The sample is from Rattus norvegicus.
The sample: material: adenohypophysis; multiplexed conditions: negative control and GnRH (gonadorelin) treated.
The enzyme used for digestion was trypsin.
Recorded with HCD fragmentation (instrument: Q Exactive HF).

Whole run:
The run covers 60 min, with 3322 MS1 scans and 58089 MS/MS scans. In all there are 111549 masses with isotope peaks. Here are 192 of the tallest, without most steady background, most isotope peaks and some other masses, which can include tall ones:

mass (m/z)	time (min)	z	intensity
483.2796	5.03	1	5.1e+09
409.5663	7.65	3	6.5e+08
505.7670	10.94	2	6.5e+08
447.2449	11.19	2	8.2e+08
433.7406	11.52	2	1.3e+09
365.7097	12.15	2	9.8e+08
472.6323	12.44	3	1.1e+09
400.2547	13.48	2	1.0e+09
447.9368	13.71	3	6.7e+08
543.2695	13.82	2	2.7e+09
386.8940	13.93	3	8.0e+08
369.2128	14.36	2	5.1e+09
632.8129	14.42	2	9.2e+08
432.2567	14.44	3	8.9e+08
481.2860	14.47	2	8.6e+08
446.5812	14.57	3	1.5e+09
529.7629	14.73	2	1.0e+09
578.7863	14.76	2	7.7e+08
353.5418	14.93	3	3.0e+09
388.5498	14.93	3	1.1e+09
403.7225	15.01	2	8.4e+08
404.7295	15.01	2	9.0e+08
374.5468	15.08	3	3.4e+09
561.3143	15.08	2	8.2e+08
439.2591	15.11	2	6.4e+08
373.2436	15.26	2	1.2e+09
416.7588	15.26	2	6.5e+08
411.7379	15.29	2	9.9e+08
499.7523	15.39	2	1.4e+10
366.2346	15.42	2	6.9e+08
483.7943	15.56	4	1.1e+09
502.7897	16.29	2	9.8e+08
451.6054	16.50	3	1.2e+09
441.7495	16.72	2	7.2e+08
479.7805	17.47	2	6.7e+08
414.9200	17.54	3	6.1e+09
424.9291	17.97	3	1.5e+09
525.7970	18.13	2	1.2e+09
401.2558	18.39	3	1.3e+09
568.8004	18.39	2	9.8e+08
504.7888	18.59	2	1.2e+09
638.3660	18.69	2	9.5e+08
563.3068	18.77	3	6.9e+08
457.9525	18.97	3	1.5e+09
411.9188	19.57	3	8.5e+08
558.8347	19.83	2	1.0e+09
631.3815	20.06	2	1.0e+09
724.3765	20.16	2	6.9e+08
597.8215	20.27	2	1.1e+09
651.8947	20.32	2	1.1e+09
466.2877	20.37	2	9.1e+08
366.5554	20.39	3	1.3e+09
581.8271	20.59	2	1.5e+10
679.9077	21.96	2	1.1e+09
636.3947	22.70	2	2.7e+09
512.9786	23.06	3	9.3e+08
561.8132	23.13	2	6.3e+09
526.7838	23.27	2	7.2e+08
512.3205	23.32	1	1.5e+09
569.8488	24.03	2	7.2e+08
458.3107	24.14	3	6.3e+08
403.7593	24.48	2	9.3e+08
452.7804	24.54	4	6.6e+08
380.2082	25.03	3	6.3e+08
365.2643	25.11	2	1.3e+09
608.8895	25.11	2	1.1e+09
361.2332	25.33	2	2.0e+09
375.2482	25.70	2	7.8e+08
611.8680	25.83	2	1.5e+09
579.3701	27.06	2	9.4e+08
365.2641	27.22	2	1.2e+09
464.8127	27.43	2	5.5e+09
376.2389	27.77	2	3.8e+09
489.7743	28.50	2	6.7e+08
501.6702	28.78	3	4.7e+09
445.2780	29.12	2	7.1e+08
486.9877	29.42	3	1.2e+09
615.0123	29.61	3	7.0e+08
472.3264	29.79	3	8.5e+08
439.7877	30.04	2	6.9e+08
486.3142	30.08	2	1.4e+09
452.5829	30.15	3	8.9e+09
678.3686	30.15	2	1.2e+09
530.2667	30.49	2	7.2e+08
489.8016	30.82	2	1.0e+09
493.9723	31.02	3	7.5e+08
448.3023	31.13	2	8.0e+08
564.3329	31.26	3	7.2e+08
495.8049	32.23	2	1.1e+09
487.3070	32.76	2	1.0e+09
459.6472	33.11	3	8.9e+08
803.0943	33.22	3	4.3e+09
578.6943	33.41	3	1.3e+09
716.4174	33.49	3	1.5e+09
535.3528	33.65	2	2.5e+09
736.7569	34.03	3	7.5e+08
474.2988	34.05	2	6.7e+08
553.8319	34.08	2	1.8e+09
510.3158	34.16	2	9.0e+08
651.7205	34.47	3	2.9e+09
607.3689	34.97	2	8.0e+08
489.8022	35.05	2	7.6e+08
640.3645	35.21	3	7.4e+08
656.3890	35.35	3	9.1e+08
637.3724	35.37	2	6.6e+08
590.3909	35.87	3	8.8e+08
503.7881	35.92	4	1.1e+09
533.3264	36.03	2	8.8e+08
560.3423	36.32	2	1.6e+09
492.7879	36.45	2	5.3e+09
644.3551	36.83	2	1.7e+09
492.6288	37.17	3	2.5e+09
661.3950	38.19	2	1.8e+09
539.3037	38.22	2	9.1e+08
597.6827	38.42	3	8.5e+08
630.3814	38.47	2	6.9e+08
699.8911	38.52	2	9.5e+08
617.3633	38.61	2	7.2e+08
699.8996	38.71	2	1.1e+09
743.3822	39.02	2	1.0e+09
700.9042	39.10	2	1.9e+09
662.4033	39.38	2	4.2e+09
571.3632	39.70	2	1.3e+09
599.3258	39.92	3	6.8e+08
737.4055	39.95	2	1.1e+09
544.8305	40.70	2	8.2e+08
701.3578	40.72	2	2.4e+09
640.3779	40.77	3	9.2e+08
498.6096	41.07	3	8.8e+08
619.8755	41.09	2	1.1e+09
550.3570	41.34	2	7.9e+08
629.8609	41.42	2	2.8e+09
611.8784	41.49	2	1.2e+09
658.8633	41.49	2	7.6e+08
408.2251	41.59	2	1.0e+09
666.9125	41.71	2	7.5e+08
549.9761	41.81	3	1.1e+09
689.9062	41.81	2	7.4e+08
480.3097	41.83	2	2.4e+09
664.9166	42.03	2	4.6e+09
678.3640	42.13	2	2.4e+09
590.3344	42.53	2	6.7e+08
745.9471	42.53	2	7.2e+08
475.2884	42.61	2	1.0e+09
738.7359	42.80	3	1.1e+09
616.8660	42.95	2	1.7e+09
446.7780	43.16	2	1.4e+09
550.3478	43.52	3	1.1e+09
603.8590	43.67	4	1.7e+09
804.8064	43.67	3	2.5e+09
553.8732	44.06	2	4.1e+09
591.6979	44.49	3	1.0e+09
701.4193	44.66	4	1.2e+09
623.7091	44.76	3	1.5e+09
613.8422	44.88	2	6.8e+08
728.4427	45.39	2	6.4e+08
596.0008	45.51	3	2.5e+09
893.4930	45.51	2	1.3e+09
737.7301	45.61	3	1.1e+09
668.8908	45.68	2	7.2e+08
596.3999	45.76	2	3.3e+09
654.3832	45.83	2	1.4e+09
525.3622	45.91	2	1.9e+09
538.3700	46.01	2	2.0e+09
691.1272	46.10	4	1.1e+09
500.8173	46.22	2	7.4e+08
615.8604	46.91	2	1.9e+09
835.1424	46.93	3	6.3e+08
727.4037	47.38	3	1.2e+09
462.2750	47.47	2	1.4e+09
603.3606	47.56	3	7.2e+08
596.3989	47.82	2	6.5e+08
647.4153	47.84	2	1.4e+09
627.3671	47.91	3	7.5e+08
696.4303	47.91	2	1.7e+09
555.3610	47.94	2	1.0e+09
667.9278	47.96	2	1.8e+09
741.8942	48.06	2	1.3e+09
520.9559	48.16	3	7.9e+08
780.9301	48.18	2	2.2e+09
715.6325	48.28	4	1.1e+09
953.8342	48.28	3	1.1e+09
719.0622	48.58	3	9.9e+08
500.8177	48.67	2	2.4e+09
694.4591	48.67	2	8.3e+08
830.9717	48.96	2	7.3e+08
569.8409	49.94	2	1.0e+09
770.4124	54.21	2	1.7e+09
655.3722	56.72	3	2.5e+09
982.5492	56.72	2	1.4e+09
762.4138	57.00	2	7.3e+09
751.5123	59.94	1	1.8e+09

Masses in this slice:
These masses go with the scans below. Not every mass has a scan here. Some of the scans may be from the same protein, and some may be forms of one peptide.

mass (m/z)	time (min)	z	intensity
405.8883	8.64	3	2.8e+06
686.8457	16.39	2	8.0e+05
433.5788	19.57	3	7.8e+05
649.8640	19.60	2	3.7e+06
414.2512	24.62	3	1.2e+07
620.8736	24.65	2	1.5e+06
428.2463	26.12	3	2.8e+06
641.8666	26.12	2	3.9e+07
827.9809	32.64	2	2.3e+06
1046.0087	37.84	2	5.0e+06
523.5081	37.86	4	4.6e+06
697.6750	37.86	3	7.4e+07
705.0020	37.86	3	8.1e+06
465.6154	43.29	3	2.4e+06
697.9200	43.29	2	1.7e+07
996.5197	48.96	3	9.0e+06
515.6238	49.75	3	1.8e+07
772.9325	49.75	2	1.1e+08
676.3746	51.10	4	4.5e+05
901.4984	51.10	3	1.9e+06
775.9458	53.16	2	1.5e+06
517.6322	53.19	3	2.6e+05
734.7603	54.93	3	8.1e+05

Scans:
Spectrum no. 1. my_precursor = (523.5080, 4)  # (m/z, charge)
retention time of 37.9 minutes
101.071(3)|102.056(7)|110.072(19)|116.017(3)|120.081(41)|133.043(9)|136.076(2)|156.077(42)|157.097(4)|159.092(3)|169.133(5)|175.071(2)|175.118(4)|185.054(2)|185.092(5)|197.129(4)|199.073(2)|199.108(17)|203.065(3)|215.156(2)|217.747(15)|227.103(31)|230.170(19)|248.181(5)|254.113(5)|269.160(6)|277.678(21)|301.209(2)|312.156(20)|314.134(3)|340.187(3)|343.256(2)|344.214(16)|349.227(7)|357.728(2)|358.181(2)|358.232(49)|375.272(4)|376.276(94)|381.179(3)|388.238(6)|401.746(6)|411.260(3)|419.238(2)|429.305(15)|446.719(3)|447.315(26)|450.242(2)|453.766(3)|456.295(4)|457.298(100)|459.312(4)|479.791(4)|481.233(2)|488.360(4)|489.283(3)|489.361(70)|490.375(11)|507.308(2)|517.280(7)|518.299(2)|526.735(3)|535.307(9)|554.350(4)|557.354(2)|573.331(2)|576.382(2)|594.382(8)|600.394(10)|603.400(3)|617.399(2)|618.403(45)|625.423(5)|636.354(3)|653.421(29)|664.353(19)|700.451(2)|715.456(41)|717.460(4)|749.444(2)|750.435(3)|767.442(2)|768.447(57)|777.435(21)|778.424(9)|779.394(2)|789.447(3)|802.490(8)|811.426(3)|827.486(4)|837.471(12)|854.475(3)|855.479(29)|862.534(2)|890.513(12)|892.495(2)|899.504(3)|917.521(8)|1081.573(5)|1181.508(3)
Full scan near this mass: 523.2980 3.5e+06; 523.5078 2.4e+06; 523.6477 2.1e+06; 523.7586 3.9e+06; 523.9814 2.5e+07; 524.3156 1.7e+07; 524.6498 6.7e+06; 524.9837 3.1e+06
Possible peptides: {"(tmt)-ASFENNC(cam)EVGC(cam)FAK(tmt)": 0.99}
Source protein: Eukaryotic translation initiation factor 6 (Eif6, Q3KRD8)
Assignments: 376.276 y1 +K(tmt), 447.315 y2 +A, 594.382 y3 +F, 811.426 y5 +GC(cam), 301.209 b1 +(tmt)-A, 388.238 b2 +S, 535.307 b3 +F, 664.353 b4 +E, 1181.508 b8, 429.305 y2-H2O, 507.308 a3, 636.354 a4, 102.056 imm(E), 120.081 imm(F), 133.043 imm(C(cam)), 230.170 intact tag
Probable second peptide in the scan: (tmt)-NIPVDSPELK(tmt) [z=3] - 457.298 b2, 489.361 y2, 554.350 b3, 618.403 y3, 653.421 b4, 715.456 y4, 768.447 b5, 802.490 y5, 855.479 b6, 917.521 y6, 1081.573 b8

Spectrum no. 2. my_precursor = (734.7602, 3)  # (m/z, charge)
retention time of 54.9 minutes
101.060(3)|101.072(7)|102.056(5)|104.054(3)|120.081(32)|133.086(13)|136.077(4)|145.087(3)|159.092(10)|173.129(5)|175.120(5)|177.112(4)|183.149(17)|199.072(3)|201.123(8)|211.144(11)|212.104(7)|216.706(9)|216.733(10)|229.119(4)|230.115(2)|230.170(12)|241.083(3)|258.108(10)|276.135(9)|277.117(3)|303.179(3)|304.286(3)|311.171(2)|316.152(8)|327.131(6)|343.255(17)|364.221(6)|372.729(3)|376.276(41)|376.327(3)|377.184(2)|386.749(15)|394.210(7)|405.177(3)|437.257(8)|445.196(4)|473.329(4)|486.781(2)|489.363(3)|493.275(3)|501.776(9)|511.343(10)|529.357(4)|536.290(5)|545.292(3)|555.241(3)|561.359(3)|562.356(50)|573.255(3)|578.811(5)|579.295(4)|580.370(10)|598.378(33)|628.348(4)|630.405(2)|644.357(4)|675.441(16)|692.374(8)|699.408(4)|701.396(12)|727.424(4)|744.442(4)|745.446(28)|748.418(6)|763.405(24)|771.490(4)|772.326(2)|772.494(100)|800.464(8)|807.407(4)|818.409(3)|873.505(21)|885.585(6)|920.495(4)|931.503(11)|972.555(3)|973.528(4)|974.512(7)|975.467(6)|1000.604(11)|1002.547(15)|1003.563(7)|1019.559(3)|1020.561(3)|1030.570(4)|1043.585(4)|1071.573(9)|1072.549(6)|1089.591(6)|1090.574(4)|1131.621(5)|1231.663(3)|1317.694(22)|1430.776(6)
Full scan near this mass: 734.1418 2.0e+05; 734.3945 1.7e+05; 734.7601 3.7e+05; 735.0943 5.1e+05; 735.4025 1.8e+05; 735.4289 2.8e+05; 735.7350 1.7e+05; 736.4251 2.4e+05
Possible peptides: {"(tmt)-LPASFQESLDLPLWK(tmt)": 0.99}
Source protein: Poly [ADP-ribose] polymerase (Parp14, F1LZ05)
Assignments: 376.276 y1 +K(tmt), 562.356 y2 +W, 675.441 y3 +L, 772.494 y4 +P, 386.749 y4^2, 885.585 y5 +L, 1000.604 y6 +D, 343.255 b1 +(tmt)-L, 511.343 b3 +PA, 598.378 b4 +S, 745.446 b5 +F, 873.505 b6 +Q, 1002.547 b7 +E, 1317.694 b10 +SLD, 1430.776 b11 +L, 580.370 b4-H2O, 1071.573 b8-H2O, 1072.549 b8-NH3, 173.129 SL-CO internal, 183.149 LP-CO internal, 201.123 SL internal, 211.144 LP internal, 229.119 LD internal, 230.115 QE-CO internal, 258.108 QE internal, 276.135 FQ internal, 316.152 SLD internal, 405.177 FQE internal, 445.196 ESLD internal, 101.072 imm(Q), 102.056 imm(E), 120.081 imm(F), 159.092 imm(W), 230.170 intact tag

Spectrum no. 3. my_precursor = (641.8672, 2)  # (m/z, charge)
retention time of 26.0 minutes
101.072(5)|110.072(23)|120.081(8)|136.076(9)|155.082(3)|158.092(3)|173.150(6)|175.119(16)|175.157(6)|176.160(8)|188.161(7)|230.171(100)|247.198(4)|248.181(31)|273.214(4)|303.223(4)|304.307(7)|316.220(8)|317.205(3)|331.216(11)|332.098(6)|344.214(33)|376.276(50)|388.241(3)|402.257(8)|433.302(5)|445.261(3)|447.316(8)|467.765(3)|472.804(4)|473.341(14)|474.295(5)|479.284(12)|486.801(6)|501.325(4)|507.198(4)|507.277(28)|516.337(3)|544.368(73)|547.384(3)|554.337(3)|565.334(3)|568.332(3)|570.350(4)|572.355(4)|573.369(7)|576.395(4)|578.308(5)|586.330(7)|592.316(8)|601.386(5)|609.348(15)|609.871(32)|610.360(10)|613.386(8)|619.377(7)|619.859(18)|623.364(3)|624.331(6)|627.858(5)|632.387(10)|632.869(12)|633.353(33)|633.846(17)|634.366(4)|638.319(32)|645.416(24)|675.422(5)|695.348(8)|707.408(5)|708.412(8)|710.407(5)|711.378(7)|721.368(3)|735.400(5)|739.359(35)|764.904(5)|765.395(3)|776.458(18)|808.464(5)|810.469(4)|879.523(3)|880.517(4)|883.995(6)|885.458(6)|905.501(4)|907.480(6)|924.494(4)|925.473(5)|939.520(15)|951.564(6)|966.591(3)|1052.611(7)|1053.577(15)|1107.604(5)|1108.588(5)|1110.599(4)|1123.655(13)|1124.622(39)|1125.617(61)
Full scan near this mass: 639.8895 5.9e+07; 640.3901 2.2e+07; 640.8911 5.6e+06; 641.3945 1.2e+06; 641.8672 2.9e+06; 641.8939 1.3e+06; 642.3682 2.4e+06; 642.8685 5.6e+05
Possible peptides: {"(tmt)-NYMTPAK(tmt)": 0.99}
Source protein: Leucine--tRNA ligase, cytoplasmic (Lars1, Q5PPJ6)
Assignments: 376.276 y1 +K(tmt), 447.316 y2 +A, 544.368 y3 +P, 645.416 y4 +T, 776.458 y5 +M, 939.520 y6 +Y, 344.214 b1 +(tmt)-N, 507.277 b2 +Y, 638.319 b3 +M, 739.359 b4 +T, 316.220 a1, 479.284 a2, 632.869 precursor-H2O^2, 633.353 precursor-NH3^2, 136.076 imm(Y), 230.171 intact tag

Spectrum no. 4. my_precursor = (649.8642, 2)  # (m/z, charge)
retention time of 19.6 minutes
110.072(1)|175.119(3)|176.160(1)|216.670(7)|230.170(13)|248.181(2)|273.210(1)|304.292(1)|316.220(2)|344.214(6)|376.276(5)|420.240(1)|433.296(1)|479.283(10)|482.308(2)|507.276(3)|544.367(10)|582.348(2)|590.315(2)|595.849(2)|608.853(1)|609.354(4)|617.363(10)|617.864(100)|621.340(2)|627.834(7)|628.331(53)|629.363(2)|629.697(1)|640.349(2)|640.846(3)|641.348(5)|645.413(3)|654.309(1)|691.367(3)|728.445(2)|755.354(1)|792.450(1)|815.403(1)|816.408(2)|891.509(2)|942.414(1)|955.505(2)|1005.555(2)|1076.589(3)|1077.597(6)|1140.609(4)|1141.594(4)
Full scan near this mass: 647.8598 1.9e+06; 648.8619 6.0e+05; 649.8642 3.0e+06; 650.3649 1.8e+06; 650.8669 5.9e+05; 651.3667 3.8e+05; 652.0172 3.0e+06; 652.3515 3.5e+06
Compared with scan 3, this peptide measures about 15.99 Da heavier. Recurring here: that scan's b1, b2, y1, y3 and y4. Shifted by that mass: that scan's b3 to 654.309, b4 to 755.354, y5 to 792.450, y6 to 955.505.
Possible peptides: {"(tmt)-NYM(ox)TPAK(tmt)": 0.99}
Source protein: Leucine--tRNA ligase, cytoplasmic (Lars1, Q5PPJ6)
Assignments: 376.276 y1 +K(tmt), 544.367 y3 +PA, 645.413 y4 +T, 792.450 y5 +M(ox), 955.505 y6 +Y, 344.214 b1 +(tmt)-N, 507.276 b2 +Y, 654.309 b3 +M(ox), 755.354 b4 +T, 891.509 y6-CH4SO, 590.315 b3-CH4SO, 316.220 a1, 479.283 a2, 617.864 precursor-CH4SO^2, 640.846 precursor-H2O^2, 641.348 precursor-NH3^2, 230.170 intact tag

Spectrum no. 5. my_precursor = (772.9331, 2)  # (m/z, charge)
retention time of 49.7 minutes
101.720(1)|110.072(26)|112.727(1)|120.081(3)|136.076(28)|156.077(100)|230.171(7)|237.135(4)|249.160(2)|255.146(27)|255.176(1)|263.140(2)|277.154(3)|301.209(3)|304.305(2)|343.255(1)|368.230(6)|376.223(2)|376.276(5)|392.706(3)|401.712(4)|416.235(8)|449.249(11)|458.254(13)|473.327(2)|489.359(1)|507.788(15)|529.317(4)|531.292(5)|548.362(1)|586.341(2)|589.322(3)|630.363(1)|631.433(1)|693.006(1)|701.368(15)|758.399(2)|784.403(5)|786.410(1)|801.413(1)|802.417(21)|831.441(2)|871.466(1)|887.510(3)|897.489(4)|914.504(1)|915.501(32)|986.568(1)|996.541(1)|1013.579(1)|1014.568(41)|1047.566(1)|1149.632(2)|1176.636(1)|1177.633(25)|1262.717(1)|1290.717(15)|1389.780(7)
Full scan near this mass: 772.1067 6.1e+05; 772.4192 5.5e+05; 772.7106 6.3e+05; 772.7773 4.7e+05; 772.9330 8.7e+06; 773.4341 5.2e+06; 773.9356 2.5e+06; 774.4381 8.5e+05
Possible peptides: {"(tmt)-ADIGDTIVYLVH": 0.99}
Source protein: Leucine--tRNA ligase, cytoplasmic (Lars1, Q5PPJ6)
Assignments: 156.077 y1 +H, 255.146 y2 +V, 368.230 y3 +L, 531.292 y4 +Y, 630.363 y5 +V, 301.209 b1 +(tmt)-A, 416.235 b2 +D, 529.317 b3 +I, 586.341 b4 +G, 701.368 b5 +D, 802.417 b6 +T, 915.501 b7 +I, 1014.568 b8 +V, 1177.633 b9 +Y, 1290.717 b10 +L, 1389.780 b11 +V, 237.135 y2-H2O, 784.403 b6-H2O, 897.489 b7-H2O, 887.510 a7, 986.568 a8, 1149.632 a9, 1262.717 a10, 249.160 YL-CO internal, 263.140 VY internal, 277.154 YL internal, 376.223 IVY internal, 110.072 imm(H), 136.076 imm(Y), 230.171 intact tag

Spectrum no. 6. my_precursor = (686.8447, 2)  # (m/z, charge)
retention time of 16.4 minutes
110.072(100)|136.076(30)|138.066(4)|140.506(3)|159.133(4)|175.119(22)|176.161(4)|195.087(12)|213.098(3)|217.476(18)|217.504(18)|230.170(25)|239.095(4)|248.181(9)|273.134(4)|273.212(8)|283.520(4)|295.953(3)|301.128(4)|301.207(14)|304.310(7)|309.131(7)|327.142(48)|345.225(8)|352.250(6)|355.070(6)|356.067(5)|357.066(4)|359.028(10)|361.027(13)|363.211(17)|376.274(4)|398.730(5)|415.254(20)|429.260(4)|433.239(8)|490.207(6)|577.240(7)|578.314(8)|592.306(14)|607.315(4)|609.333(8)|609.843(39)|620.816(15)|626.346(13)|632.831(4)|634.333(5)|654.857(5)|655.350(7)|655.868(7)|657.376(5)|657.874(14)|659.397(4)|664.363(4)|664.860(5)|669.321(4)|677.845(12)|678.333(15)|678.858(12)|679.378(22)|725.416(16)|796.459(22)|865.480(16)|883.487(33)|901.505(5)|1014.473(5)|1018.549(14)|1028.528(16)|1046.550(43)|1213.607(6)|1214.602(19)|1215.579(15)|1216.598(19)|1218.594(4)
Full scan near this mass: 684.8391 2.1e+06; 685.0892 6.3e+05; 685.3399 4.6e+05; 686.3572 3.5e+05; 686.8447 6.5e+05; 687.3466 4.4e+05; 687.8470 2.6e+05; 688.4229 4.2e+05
Possible peptides: {"(tmt)-ANPNVASYHGN": 0.99}
Source protein: Protein O-mannosyl-transferase TMTC4 (Tmtc4, F1MAQ6)
Assignments: 327.142 y3 +HGN, 490.207 y4 +Y, 577.240 y5 +S, 301.207 b1 +(tmt)-A, 415.254 b2 +N, 626.346 b4 +PN, 725.416 b5 +V, 796.459 b6 +A, 883.487 b7 +S, 1046.550 b8 +Y, 592.306 b9^2 +H, 620.816 b10^2 +G, 309.131 y3-H2O, 865.480 b7-H2O, 1028.528 b8-H2O, 273.212 a1, 1018.549 a8, 677.845 precursor-H2O^2, 678.333 precursor-NH3^2, 195.087 HG internal, 273.134 YH-CO internal, 301.128 YH internal, 110.072 imm(H), 136.076 imm(Y), 230.170 intact tag

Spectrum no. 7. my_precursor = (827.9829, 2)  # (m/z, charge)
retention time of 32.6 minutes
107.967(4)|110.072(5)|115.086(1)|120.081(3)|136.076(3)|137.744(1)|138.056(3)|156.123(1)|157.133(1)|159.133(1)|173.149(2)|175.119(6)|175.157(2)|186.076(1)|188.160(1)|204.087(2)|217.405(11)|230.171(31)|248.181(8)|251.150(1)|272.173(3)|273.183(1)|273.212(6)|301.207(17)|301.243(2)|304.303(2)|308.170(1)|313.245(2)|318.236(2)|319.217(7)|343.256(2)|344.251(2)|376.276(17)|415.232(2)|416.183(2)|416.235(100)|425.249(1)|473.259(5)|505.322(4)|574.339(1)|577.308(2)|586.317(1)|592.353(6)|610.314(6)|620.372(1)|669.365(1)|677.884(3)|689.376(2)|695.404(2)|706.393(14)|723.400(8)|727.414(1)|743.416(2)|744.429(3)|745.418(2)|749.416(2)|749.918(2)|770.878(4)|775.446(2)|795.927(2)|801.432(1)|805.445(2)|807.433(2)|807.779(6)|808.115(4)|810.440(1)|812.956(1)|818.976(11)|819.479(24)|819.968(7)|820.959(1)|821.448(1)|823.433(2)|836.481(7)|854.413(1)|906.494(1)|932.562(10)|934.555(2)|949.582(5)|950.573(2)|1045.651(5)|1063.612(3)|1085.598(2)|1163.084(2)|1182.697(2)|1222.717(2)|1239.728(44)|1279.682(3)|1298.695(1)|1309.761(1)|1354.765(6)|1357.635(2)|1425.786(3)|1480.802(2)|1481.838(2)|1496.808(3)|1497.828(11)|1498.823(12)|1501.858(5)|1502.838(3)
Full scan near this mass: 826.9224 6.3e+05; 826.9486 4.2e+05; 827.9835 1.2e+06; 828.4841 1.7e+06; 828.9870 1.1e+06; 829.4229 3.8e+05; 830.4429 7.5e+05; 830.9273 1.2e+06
Possible peptides: {"(tmt)-AN(deam)GHLLLNSEK(tmt)": 0.99}
Source protein: Leucine--tRNA ligase, cytoplasmic (Lars1, Q5PPJ6)
Assignments: 376.276 y1 +K(tmt), 505.322 y2 +E, 592.353 y3 +S, 706.393 y4 +N, 819.479 y5 +L, 932.562 y6 +L, 1045.651 y7 +L, 1182.697 y8 +H, 1239.728 y9 +G, 620.372 y9^2, 1354.765 y10 +N(deam), 677.884 y10^2, 301.207 b1 +(tmt)-A, 416.235 b2 +N(deam), 473.259 b3 +G, 610.314 b4 +H, 723.400 b5 +L, 836.481 b6 +L, 949.582 b7 +L, 1063.612 b8 +N, 1279.682 b10 +SE, 574.339 y3-H2O, 689.376 y4-NH3, 1222.717 y9-NH3, 669.365 y10-NH3^2, 273.212 a1, 695.404 a5, 818.976 precursor-H2O^2, 251.150 HL internal, 308.170 GHL internal, 110.072 imm(H), 230.171 intact tag

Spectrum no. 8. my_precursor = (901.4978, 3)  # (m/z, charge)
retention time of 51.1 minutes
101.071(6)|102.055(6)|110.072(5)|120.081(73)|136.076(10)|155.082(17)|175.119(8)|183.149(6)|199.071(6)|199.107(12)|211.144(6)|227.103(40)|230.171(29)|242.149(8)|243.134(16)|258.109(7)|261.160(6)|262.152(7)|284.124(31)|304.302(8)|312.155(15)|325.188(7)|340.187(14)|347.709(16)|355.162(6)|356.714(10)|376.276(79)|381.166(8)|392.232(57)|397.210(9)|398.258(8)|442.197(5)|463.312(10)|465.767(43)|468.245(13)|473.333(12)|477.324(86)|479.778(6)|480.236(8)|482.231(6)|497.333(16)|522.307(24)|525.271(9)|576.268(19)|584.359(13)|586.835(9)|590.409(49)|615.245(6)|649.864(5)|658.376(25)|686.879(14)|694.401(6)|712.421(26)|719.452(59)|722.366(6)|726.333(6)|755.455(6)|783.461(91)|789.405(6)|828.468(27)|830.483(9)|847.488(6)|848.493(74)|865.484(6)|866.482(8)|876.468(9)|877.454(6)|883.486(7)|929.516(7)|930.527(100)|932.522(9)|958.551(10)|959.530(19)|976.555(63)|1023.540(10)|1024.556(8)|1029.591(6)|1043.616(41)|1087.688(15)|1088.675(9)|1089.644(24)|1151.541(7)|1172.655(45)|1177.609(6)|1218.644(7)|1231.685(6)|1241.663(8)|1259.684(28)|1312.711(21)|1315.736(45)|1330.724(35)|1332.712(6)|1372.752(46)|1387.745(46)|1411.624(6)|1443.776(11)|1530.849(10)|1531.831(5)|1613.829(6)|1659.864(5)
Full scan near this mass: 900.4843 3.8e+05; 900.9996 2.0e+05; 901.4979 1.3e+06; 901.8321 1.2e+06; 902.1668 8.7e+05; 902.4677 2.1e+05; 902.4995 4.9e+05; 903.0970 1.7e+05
Possible peptides: {"(tmt)-GPLSQAFLESAGPELQEELTK(tmt)": 0.99}
Source protein: Poly [ADP-ribose] polymerase (Parp14, F1LZ05)
Assignments: 376.276 y1 +K(tmt), 477.324 y2 +T, 590.409 y3 +L, 719.452 y4 +E, 848.493 y5 +E, 976.555 y6 +Q, 1089.644 y7 +L, 1315.736 y9 +PE, 658.376 y9^2, 1372.752 y10 +G, 686.879 y10^2, 1443.776 y11 +A, 1659.864 y13 +ES, 497.333 b3 +(tmt)-GPL, 584.359 b4 +S, 712.421 b5 +Q, 783.461 b6 +A, 930.527 b7 +F, 1043.616 b8 +L, 1172.655 b9 +E, 1259.684 b10 +S, 1330.724 b11 +A, 1387.745 b12 +G, 1613.829 b14 +PE, 830.483 y5-H2O, 958.551 y6-H2O, 959.530 y6-NH3, 479.778 y6-H2O^2, 649.864 y9-NH3^2, 694.401 b5-H2O, 1241.663 b10-H2O, 1312.711 b11-H2O, 1231.685 a10, 155.082 GP internal, 183.149 PL-CO internal, 199.107 PE-CO internal, 211.144 PL internal, 227.103 PE internal, 242.149 LQ internal, 243.134 LE internal, 258.109 QE internal, 261.160 FL internal, 284.124 GPE internal, 340.187 PEL internal, 355.162 AGPE internal, 397.210 GPEL internal, 468.245 PELQ internal, 726.333 PELQEE internal, 101.071 imm(Q), 102.055 imm(E), 120.081 imm(F), 230.171 intact tag

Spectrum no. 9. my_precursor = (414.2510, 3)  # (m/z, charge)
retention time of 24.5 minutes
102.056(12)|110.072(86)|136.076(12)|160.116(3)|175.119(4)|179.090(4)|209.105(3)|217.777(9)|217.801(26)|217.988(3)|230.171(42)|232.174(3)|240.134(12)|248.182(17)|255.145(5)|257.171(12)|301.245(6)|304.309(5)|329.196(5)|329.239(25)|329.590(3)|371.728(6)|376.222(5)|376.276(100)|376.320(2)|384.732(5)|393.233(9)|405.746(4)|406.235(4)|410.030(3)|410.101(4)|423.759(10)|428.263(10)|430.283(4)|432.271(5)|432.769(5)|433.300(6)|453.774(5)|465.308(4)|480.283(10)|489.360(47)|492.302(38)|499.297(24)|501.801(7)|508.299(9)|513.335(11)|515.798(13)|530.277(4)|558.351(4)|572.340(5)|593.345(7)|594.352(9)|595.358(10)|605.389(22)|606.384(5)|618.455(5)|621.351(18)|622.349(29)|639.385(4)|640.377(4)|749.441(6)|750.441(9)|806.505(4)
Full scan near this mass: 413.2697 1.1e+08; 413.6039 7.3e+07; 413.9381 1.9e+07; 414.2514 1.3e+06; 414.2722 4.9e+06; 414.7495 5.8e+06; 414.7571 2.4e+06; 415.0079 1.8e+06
Possible peptides: {"(tmt)-YVIHAVGPR": 0.99}
Source protein: Poly [ADP-ribose] polymerase (Parp14, F1LZ05)
Assignments: 175.119 y1 +R, 329.196 y3 +GP, 428.263 y4 +V, 499.297 y5 +A, 749.441 y7 +IH, 393.233 b1 +(tmt)-Y, 492.302 b2 +V, 605.389 b3 +I, 371.728 b4^2 +H, 255.145 y2-NH3, 110.072 imm(H), 136.076 imm(Y), 230.171 intact tag

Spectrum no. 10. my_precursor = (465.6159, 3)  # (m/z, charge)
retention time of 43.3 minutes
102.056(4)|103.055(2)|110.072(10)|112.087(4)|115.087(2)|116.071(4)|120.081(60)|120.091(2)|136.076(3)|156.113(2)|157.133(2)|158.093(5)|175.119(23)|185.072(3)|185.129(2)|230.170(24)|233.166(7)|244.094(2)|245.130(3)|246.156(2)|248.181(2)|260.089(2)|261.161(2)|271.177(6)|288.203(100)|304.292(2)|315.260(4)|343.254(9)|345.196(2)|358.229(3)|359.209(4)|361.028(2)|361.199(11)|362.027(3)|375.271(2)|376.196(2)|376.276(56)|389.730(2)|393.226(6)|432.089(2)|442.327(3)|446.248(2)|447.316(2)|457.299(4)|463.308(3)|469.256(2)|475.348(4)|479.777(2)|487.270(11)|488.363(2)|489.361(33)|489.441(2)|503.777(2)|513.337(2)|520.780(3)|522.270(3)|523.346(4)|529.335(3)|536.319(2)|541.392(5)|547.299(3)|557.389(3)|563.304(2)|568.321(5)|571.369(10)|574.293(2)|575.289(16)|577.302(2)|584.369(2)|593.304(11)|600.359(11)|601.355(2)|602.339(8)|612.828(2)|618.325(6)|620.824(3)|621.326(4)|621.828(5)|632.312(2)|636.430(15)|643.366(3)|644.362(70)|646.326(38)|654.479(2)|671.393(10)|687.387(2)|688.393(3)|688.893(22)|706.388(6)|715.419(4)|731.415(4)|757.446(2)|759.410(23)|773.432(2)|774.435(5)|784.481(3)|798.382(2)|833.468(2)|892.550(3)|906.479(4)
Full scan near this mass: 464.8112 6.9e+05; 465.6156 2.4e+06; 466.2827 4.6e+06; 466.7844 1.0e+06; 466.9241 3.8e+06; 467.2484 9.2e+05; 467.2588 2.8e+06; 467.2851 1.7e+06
Possible peptides: {"(tmt)-ESEALFLK(tmt)": 0.99}
Source protein: Protein O-mannosyl-transferase TMTC4 (Tmtc4, F1MAQ6)
Assignments: 376.276 y1 +K(tmt), 489.361 y2 +L, 636.430 y3 +F, 446.248 b2 +(tmt)-ES, 575.289 b3 +E, 646.326 b4 +A, 759.410 b5 +L, 906.479 b6 +F, 547.299 a3, 731.415 a5, 102.056 imm(E), 120.081 imm(F), 230.170 intact tag

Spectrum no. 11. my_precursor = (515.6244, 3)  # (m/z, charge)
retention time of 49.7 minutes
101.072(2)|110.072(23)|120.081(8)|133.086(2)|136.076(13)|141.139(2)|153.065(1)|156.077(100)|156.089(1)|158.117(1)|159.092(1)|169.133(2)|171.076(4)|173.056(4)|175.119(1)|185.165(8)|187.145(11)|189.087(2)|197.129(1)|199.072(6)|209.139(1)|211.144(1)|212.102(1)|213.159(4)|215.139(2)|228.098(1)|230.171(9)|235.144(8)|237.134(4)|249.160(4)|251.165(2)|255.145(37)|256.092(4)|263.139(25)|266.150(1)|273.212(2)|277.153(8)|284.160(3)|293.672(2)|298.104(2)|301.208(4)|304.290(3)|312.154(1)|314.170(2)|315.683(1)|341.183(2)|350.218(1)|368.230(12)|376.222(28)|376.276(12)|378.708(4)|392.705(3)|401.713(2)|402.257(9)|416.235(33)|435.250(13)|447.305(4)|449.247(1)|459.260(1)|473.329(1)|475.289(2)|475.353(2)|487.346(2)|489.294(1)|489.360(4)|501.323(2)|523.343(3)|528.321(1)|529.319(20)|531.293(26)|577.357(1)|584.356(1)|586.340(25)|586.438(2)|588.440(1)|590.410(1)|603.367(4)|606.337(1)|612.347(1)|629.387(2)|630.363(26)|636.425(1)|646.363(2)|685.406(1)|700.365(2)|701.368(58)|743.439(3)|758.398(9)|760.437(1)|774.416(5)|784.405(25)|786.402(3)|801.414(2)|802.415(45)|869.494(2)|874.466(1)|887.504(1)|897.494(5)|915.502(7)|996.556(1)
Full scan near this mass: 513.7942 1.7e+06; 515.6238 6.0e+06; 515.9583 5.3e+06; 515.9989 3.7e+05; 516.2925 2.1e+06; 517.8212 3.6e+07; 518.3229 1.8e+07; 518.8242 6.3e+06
The same neutral mass as scan 5, in a different charge state and at about the same time. The peaks in common include that scan's b5, b6, b7, y1, y2, y3, y4 and y5.
Possible peptides: {"(tmt)-ADIGDTIVYLVH": 0.99}
Source protein: Leucine--tRNA ligase, cytoplasmic (Lars1, Q5PPJ6)
Assignments: 156.077 y1 +H, 255.145 y2 +V, 368.230 y3 +L, 531.293 y4 +Y, 266.150 y4^2, 630.363 y5 +V, 315.683 y5^2, 301.208 b1 +(tmt)-A, 416.235 b2 +D, 529.319 b3 +I, 586.340 b4 +G, 701.368 b5 +D, 802.415 b6 +T, 915.502 b7 +I, 237.134 y2-H2O, 350.218 y3-H2O, 784.405 b6-H2O, 897.494 b7-H2O, 996.556 b8-H2O, 273.212 a1, 501.323 a3, 774.416 a6, 887.504 a7, 173.056 GD internal, 185.165 IV-CO internal, 187.145 TI-CO internal, 197.129 TI-H2O internal, 213.159 IV internal, 215.139 TI internal, 235.144 VY-CO internal, 249.160 YL-CO internal, 263.139 VY internal, 277.153 YL internal, 376.222 IVY internal, 475.289 VYLV internal, 110.072 imm(H), 136.076 imm(Y), 230.171 intact tag

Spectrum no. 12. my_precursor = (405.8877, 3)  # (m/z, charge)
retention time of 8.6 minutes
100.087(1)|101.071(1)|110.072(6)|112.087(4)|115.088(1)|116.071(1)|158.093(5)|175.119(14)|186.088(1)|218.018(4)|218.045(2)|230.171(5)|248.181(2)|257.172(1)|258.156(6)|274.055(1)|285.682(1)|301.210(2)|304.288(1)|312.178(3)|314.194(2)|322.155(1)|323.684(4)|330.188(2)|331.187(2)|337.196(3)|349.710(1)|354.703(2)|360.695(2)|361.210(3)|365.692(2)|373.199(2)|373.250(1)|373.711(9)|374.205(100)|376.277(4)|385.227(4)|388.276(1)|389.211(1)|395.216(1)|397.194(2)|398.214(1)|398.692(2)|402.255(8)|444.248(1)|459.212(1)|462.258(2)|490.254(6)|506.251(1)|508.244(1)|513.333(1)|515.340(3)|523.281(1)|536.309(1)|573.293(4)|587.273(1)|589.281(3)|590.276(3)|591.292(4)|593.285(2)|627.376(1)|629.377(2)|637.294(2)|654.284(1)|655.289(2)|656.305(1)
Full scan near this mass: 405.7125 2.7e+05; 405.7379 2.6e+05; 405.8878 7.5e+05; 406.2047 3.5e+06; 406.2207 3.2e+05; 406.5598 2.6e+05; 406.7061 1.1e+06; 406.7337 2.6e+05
Possible peptides: no reliable match

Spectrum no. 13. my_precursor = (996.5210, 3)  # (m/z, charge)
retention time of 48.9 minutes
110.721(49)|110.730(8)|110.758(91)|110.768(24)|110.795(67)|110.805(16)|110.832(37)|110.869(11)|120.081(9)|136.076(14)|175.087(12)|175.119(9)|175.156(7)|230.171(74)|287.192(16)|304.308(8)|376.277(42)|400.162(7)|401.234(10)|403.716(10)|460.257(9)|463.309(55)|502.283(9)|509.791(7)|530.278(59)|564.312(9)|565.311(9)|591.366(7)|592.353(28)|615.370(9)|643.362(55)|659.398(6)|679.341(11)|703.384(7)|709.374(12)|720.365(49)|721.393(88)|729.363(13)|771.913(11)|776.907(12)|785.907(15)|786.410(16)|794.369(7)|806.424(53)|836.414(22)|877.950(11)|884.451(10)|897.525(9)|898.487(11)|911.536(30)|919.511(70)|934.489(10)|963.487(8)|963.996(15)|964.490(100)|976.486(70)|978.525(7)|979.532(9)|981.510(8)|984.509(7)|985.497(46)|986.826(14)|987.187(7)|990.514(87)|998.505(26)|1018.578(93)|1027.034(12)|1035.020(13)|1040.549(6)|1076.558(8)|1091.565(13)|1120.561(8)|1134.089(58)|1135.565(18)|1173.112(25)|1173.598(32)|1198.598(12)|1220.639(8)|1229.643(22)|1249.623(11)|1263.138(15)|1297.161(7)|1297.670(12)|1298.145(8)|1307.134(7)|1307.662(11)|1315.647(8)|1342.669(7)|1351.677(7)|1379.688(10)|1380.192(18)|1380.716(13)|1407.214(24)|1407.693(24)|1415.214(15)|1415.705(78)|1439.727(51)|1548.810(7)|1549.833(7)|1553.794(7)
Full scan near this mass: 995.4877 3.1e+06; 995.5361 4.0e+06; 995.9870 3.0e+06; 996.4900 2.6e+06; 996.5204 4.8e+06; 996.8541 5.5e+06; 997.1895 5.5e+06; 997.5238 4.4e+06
Possible peptides: unknown

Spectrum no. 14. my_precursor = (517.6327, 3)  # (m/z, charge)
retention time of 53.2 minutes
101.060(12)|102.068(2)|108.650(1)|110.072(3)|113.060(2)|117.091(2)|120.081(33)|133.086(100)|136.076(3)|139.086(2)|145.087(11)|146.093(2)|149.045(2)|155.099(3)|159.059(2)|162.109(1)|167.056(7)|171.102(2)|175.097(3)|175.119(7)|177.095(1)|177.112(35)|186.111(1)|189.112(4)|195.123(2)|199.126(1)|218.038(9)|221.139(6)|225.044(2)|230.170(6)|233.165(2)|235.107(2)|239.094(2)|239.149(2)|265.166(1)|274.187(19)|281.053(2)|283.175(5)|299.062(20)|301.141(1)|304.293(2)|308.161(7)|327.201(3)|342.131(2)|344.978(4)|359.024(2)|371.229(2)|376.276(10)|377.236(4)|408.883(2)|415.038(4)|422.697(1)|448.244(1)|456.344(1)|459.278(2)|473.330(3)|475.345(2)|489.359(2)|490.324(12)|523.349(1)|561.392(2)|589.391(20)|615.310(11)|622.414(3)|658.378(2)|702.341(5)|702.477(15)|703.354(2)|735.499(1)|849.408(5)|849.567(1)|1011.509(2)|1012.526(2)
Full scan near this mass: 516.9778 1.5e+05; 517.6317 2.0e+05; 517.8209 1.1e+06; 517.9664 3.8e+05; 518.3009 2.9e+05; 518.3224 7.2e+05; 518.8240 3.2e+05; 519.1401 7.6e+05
Possible peptides: {"(tmt)-FLVLFSPEDVR": 0.99}
Source protein: Poly [ADP-ribose] polymerase (Parp14, F1LZ05)
Assignments: 175.119 y1 +R, 274.187 y2 +V, 615.310 y5 +PED, 308.161 y5^2, 702.341 y6 +S, 849.408 y7 +F, 377.236 b1 +(tmt)-F, 490.324 b2 +L, 589.391 b3 +V, 702.477 b4 +L, 561.392 a3, 342.131 PED internal, 120.081 imm(F), 230.170 intact tag

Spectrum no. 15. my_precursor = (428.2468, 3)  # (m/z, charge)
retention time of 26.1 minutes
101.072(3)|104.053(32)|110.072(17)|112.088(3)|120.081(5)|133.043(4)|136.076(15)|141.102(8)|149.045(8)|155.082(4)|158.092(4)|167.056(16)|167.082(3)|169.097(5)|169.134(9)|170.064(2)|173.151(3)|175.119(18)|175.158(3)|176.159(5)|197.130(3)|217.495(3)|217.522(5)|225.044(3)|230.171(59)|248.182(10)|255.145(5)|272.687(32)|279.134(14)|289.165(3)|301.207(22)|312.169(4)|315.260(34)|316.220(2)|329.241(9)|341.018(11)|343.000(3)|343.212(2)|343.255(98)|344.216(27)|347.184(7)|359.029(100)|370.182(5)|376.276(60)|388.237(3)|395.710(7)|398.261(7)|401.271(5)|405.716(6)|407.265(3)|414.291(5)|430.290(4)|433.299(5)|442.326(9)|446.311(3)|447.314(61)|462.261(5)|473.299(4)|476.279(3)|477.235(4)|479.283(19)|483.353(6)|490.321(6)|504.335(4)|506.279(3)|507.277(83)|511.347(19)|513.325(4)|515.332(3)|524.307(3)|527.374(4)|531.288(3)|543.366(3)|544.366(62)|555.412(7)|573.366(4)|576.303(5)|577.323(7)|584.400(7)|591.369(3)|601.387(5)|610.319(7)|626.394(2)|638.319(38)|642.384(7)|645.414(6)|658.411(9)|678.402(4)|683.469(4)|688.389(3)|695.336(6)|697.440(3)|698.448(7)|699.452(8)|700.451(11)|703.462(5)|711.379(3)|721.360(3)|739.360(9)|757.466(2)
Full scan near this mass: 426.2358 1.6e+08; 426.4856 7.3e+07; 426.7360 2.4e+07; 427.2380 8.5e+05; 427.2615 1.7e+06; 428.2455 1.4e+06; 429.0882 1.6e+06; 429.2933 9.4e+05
Same neutral mass as scan 3, at another charge and at about the same time. The peaks in common include scan 3's b1, b2, b3, b4, y1, y2, y3 and y4.
Possible peptides: {"(tmt)-NYMTPAK(tmt)": 0.99}
Source protein: Leucine--tRNA ligase, cytoplasmic (Lars1, Q5PPJ6)
Assignments: 376.276 y1 +K(tmt), 447.314 y2 +A, 544.366 y3 +P, 272.687 y3^2, 645.414 y4 +T, 344.216 b1 +(tmt)-N, 507.277 b2 +Y, 638.319 b3 +M, 739.360 b4 +T, 430.290 y2-NH3, 721.360 b4-H2O, 316.220 a1, 479.283 a2, 610.319 a3, 104.053 imm(M), 136.076 imm(Y), 230.171 intact tag

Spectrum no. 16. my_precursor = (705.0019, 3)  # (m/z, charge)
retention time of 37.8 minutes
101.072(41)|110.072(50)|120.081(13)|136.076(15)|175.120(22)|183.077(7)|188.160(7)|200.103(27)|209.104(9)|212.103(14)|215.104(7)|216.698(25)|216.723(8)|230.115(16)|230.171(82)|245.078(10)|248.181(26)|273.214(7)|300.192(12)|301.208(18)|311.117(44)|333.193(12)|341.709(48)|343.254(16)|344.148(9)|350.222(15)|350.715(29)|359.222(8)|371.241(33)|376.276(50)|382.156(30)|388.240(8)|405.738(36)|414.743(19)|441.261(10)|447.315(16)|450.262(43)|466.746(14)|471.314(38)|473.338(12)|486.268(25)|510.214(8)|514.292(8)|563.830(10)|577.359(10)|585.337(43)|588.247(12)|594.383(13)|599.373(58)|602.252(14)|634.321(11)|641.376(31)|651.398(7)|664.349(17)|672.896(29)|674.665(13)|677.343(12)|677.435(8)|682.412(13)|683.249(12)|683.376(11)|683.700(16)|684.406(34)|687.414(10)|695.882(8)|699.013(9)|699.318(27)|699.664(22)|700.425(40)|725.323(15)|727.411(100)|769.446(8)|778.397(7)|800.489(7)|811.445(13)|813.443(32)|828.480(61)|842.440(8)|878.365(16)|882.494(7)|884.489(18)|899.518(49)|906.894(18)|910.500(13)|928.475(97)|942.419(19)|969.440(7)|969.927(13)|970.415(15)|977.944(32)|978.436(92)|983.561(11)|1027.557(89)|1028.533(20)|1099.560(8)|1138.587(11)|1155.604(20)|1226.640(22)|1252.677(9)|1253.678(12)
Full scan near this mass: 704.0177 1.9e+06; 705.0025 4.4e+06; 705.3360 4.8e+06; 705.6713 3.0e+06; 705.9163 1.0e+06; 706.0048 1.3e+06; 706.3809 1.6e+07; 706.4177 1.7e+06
Possible peptides: {"(tmt)-ASFENNC(cam)EVGC(cam)FAK(tmt), carrying a sodium ion in place of a proton (+21.982 Da) at an undetermined site": 0.40}
Source protein: Eukaryotic translation initiation factor 6 (Eif6, Q3KRD8), if the peptide is right
Assignments: 376.276 y1 +K(tmt), 447.315 y2 +A, 594.383 y3 +F, 811.445 y5 +GC(cam), 910.500 y6 +V, 725.323 y10^2, 906.894 y13^2 +SFE, 301.208 b1 +(tmt)-A, 388.240 b2 +S, 664.349 b4 +FE, 778.397 b5 +N, 577.359 y3-NH3, 273.214 a1, 699.318 precursor-NH3^3, 120.081 imm(F), 230.171 intact tag

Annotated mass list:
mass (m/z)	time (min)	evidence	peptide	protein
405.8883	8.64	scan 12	unknown	-
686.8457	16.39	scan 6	(tmt)-ANPNVASYHGN	Tmtc4
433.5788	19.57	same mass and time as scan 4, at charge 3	(tmt)-NYM(ox)TPAK(tmt)	Lars1
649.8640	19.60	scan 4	(tmt)-NYM(ox)TPAK(tmt)	Lars1
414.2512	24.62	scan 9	(tmt)-YVIHAVGPR	Parp14
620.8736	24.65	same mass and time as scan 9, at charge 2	(tmt)-YVIHAVGPR	Parp14
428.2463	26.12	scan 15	(tmt)-NYMTPAK(tmt)	Lars1
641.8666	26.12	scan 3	(tmt)-NYMTPAK(tmt)	Lars1
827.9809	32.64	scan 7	(tmt)-AN(deam)GHLLLNSEK(tmt)	Lars1
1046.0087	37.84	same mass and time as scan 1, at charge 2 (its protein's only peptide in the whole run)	(tmt)-ASFENNC(cam)EVGC(cam)FAK(tmt)	Eif6 (rests on one peptide)
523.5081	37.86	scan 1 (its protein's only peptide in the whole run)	(tmt)-ASFENNC(cam)EVGC(cam)FAK(tmt)	Eif6 (rests on one peptide)
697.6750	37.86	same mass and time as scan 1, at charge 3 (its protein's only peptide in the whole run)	(tmt)-ASFENNC(cam)EVGC(cam)FAK(tmt)	Eif6 (rests on one peptide)
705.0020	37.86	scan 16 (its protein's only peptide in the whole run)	(tmt)-ASFENNC(cam)EVGC(cam)FAK(tmt) plus a sodium ion in place of a proton (+21.982 Da), site not determined (only a guess)	Eif6, if the peptide is right (rests on one peptide)
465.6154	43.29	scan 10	(tmt)-ESEALFLK(tmt)	Tmtc4
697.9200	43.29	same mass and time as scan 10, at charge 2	(tmt)-ESEALFLK(tmt)	Tmtc4
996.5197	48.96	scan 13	unknown	-
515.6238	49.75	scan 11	(tmt)-ADIGDTIVYLVH	Lars1
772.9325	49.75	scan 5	(tmt)-ADIGDTIVYLVH	Lars1
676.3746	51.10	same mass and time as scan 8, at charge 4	(tmt)-GPLSQAFLESAGPELQEELTK(tmt)	Parp14
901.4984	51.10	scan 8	(tmt)-GPLSQAFLESAGPELQEELTK(tmt)	Parp14
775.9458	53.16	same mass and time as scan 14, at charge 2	(tmt)-FLVLFSPEDVR	Parp14
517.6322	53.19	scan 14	(tmt)-FLVLFSPEDVR	Parp14
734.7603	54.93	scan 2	(tmt)-LPASFQESLDLPLWK(tmt)	Parp14

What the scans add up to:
- Scans 2, 8, 9 and 14: 4 peptides of Poly [ADP-ribose] polymerase (Parp14, F1LZ05). These scans cover residues 54-64, 314-328, 867-875 and 1031-1051 of its 1787 residues.
- Scans 3, 4, 5, 7, 11 and 15: 3 peptides of Leucine--tRNA ligase, cytoplasmic (Lars1, Q5PPJ6). These scans cover residues 708-718, 917-923 and 1167-1178 of its 1178 residues.
- Scans 6 and 10: 2 peptides of Protein O-mannosyl-transferase TMTC4 (Tmtc4, F1MAQ6). These scans cover residues 728-735 and 739-749 of its 799 residues.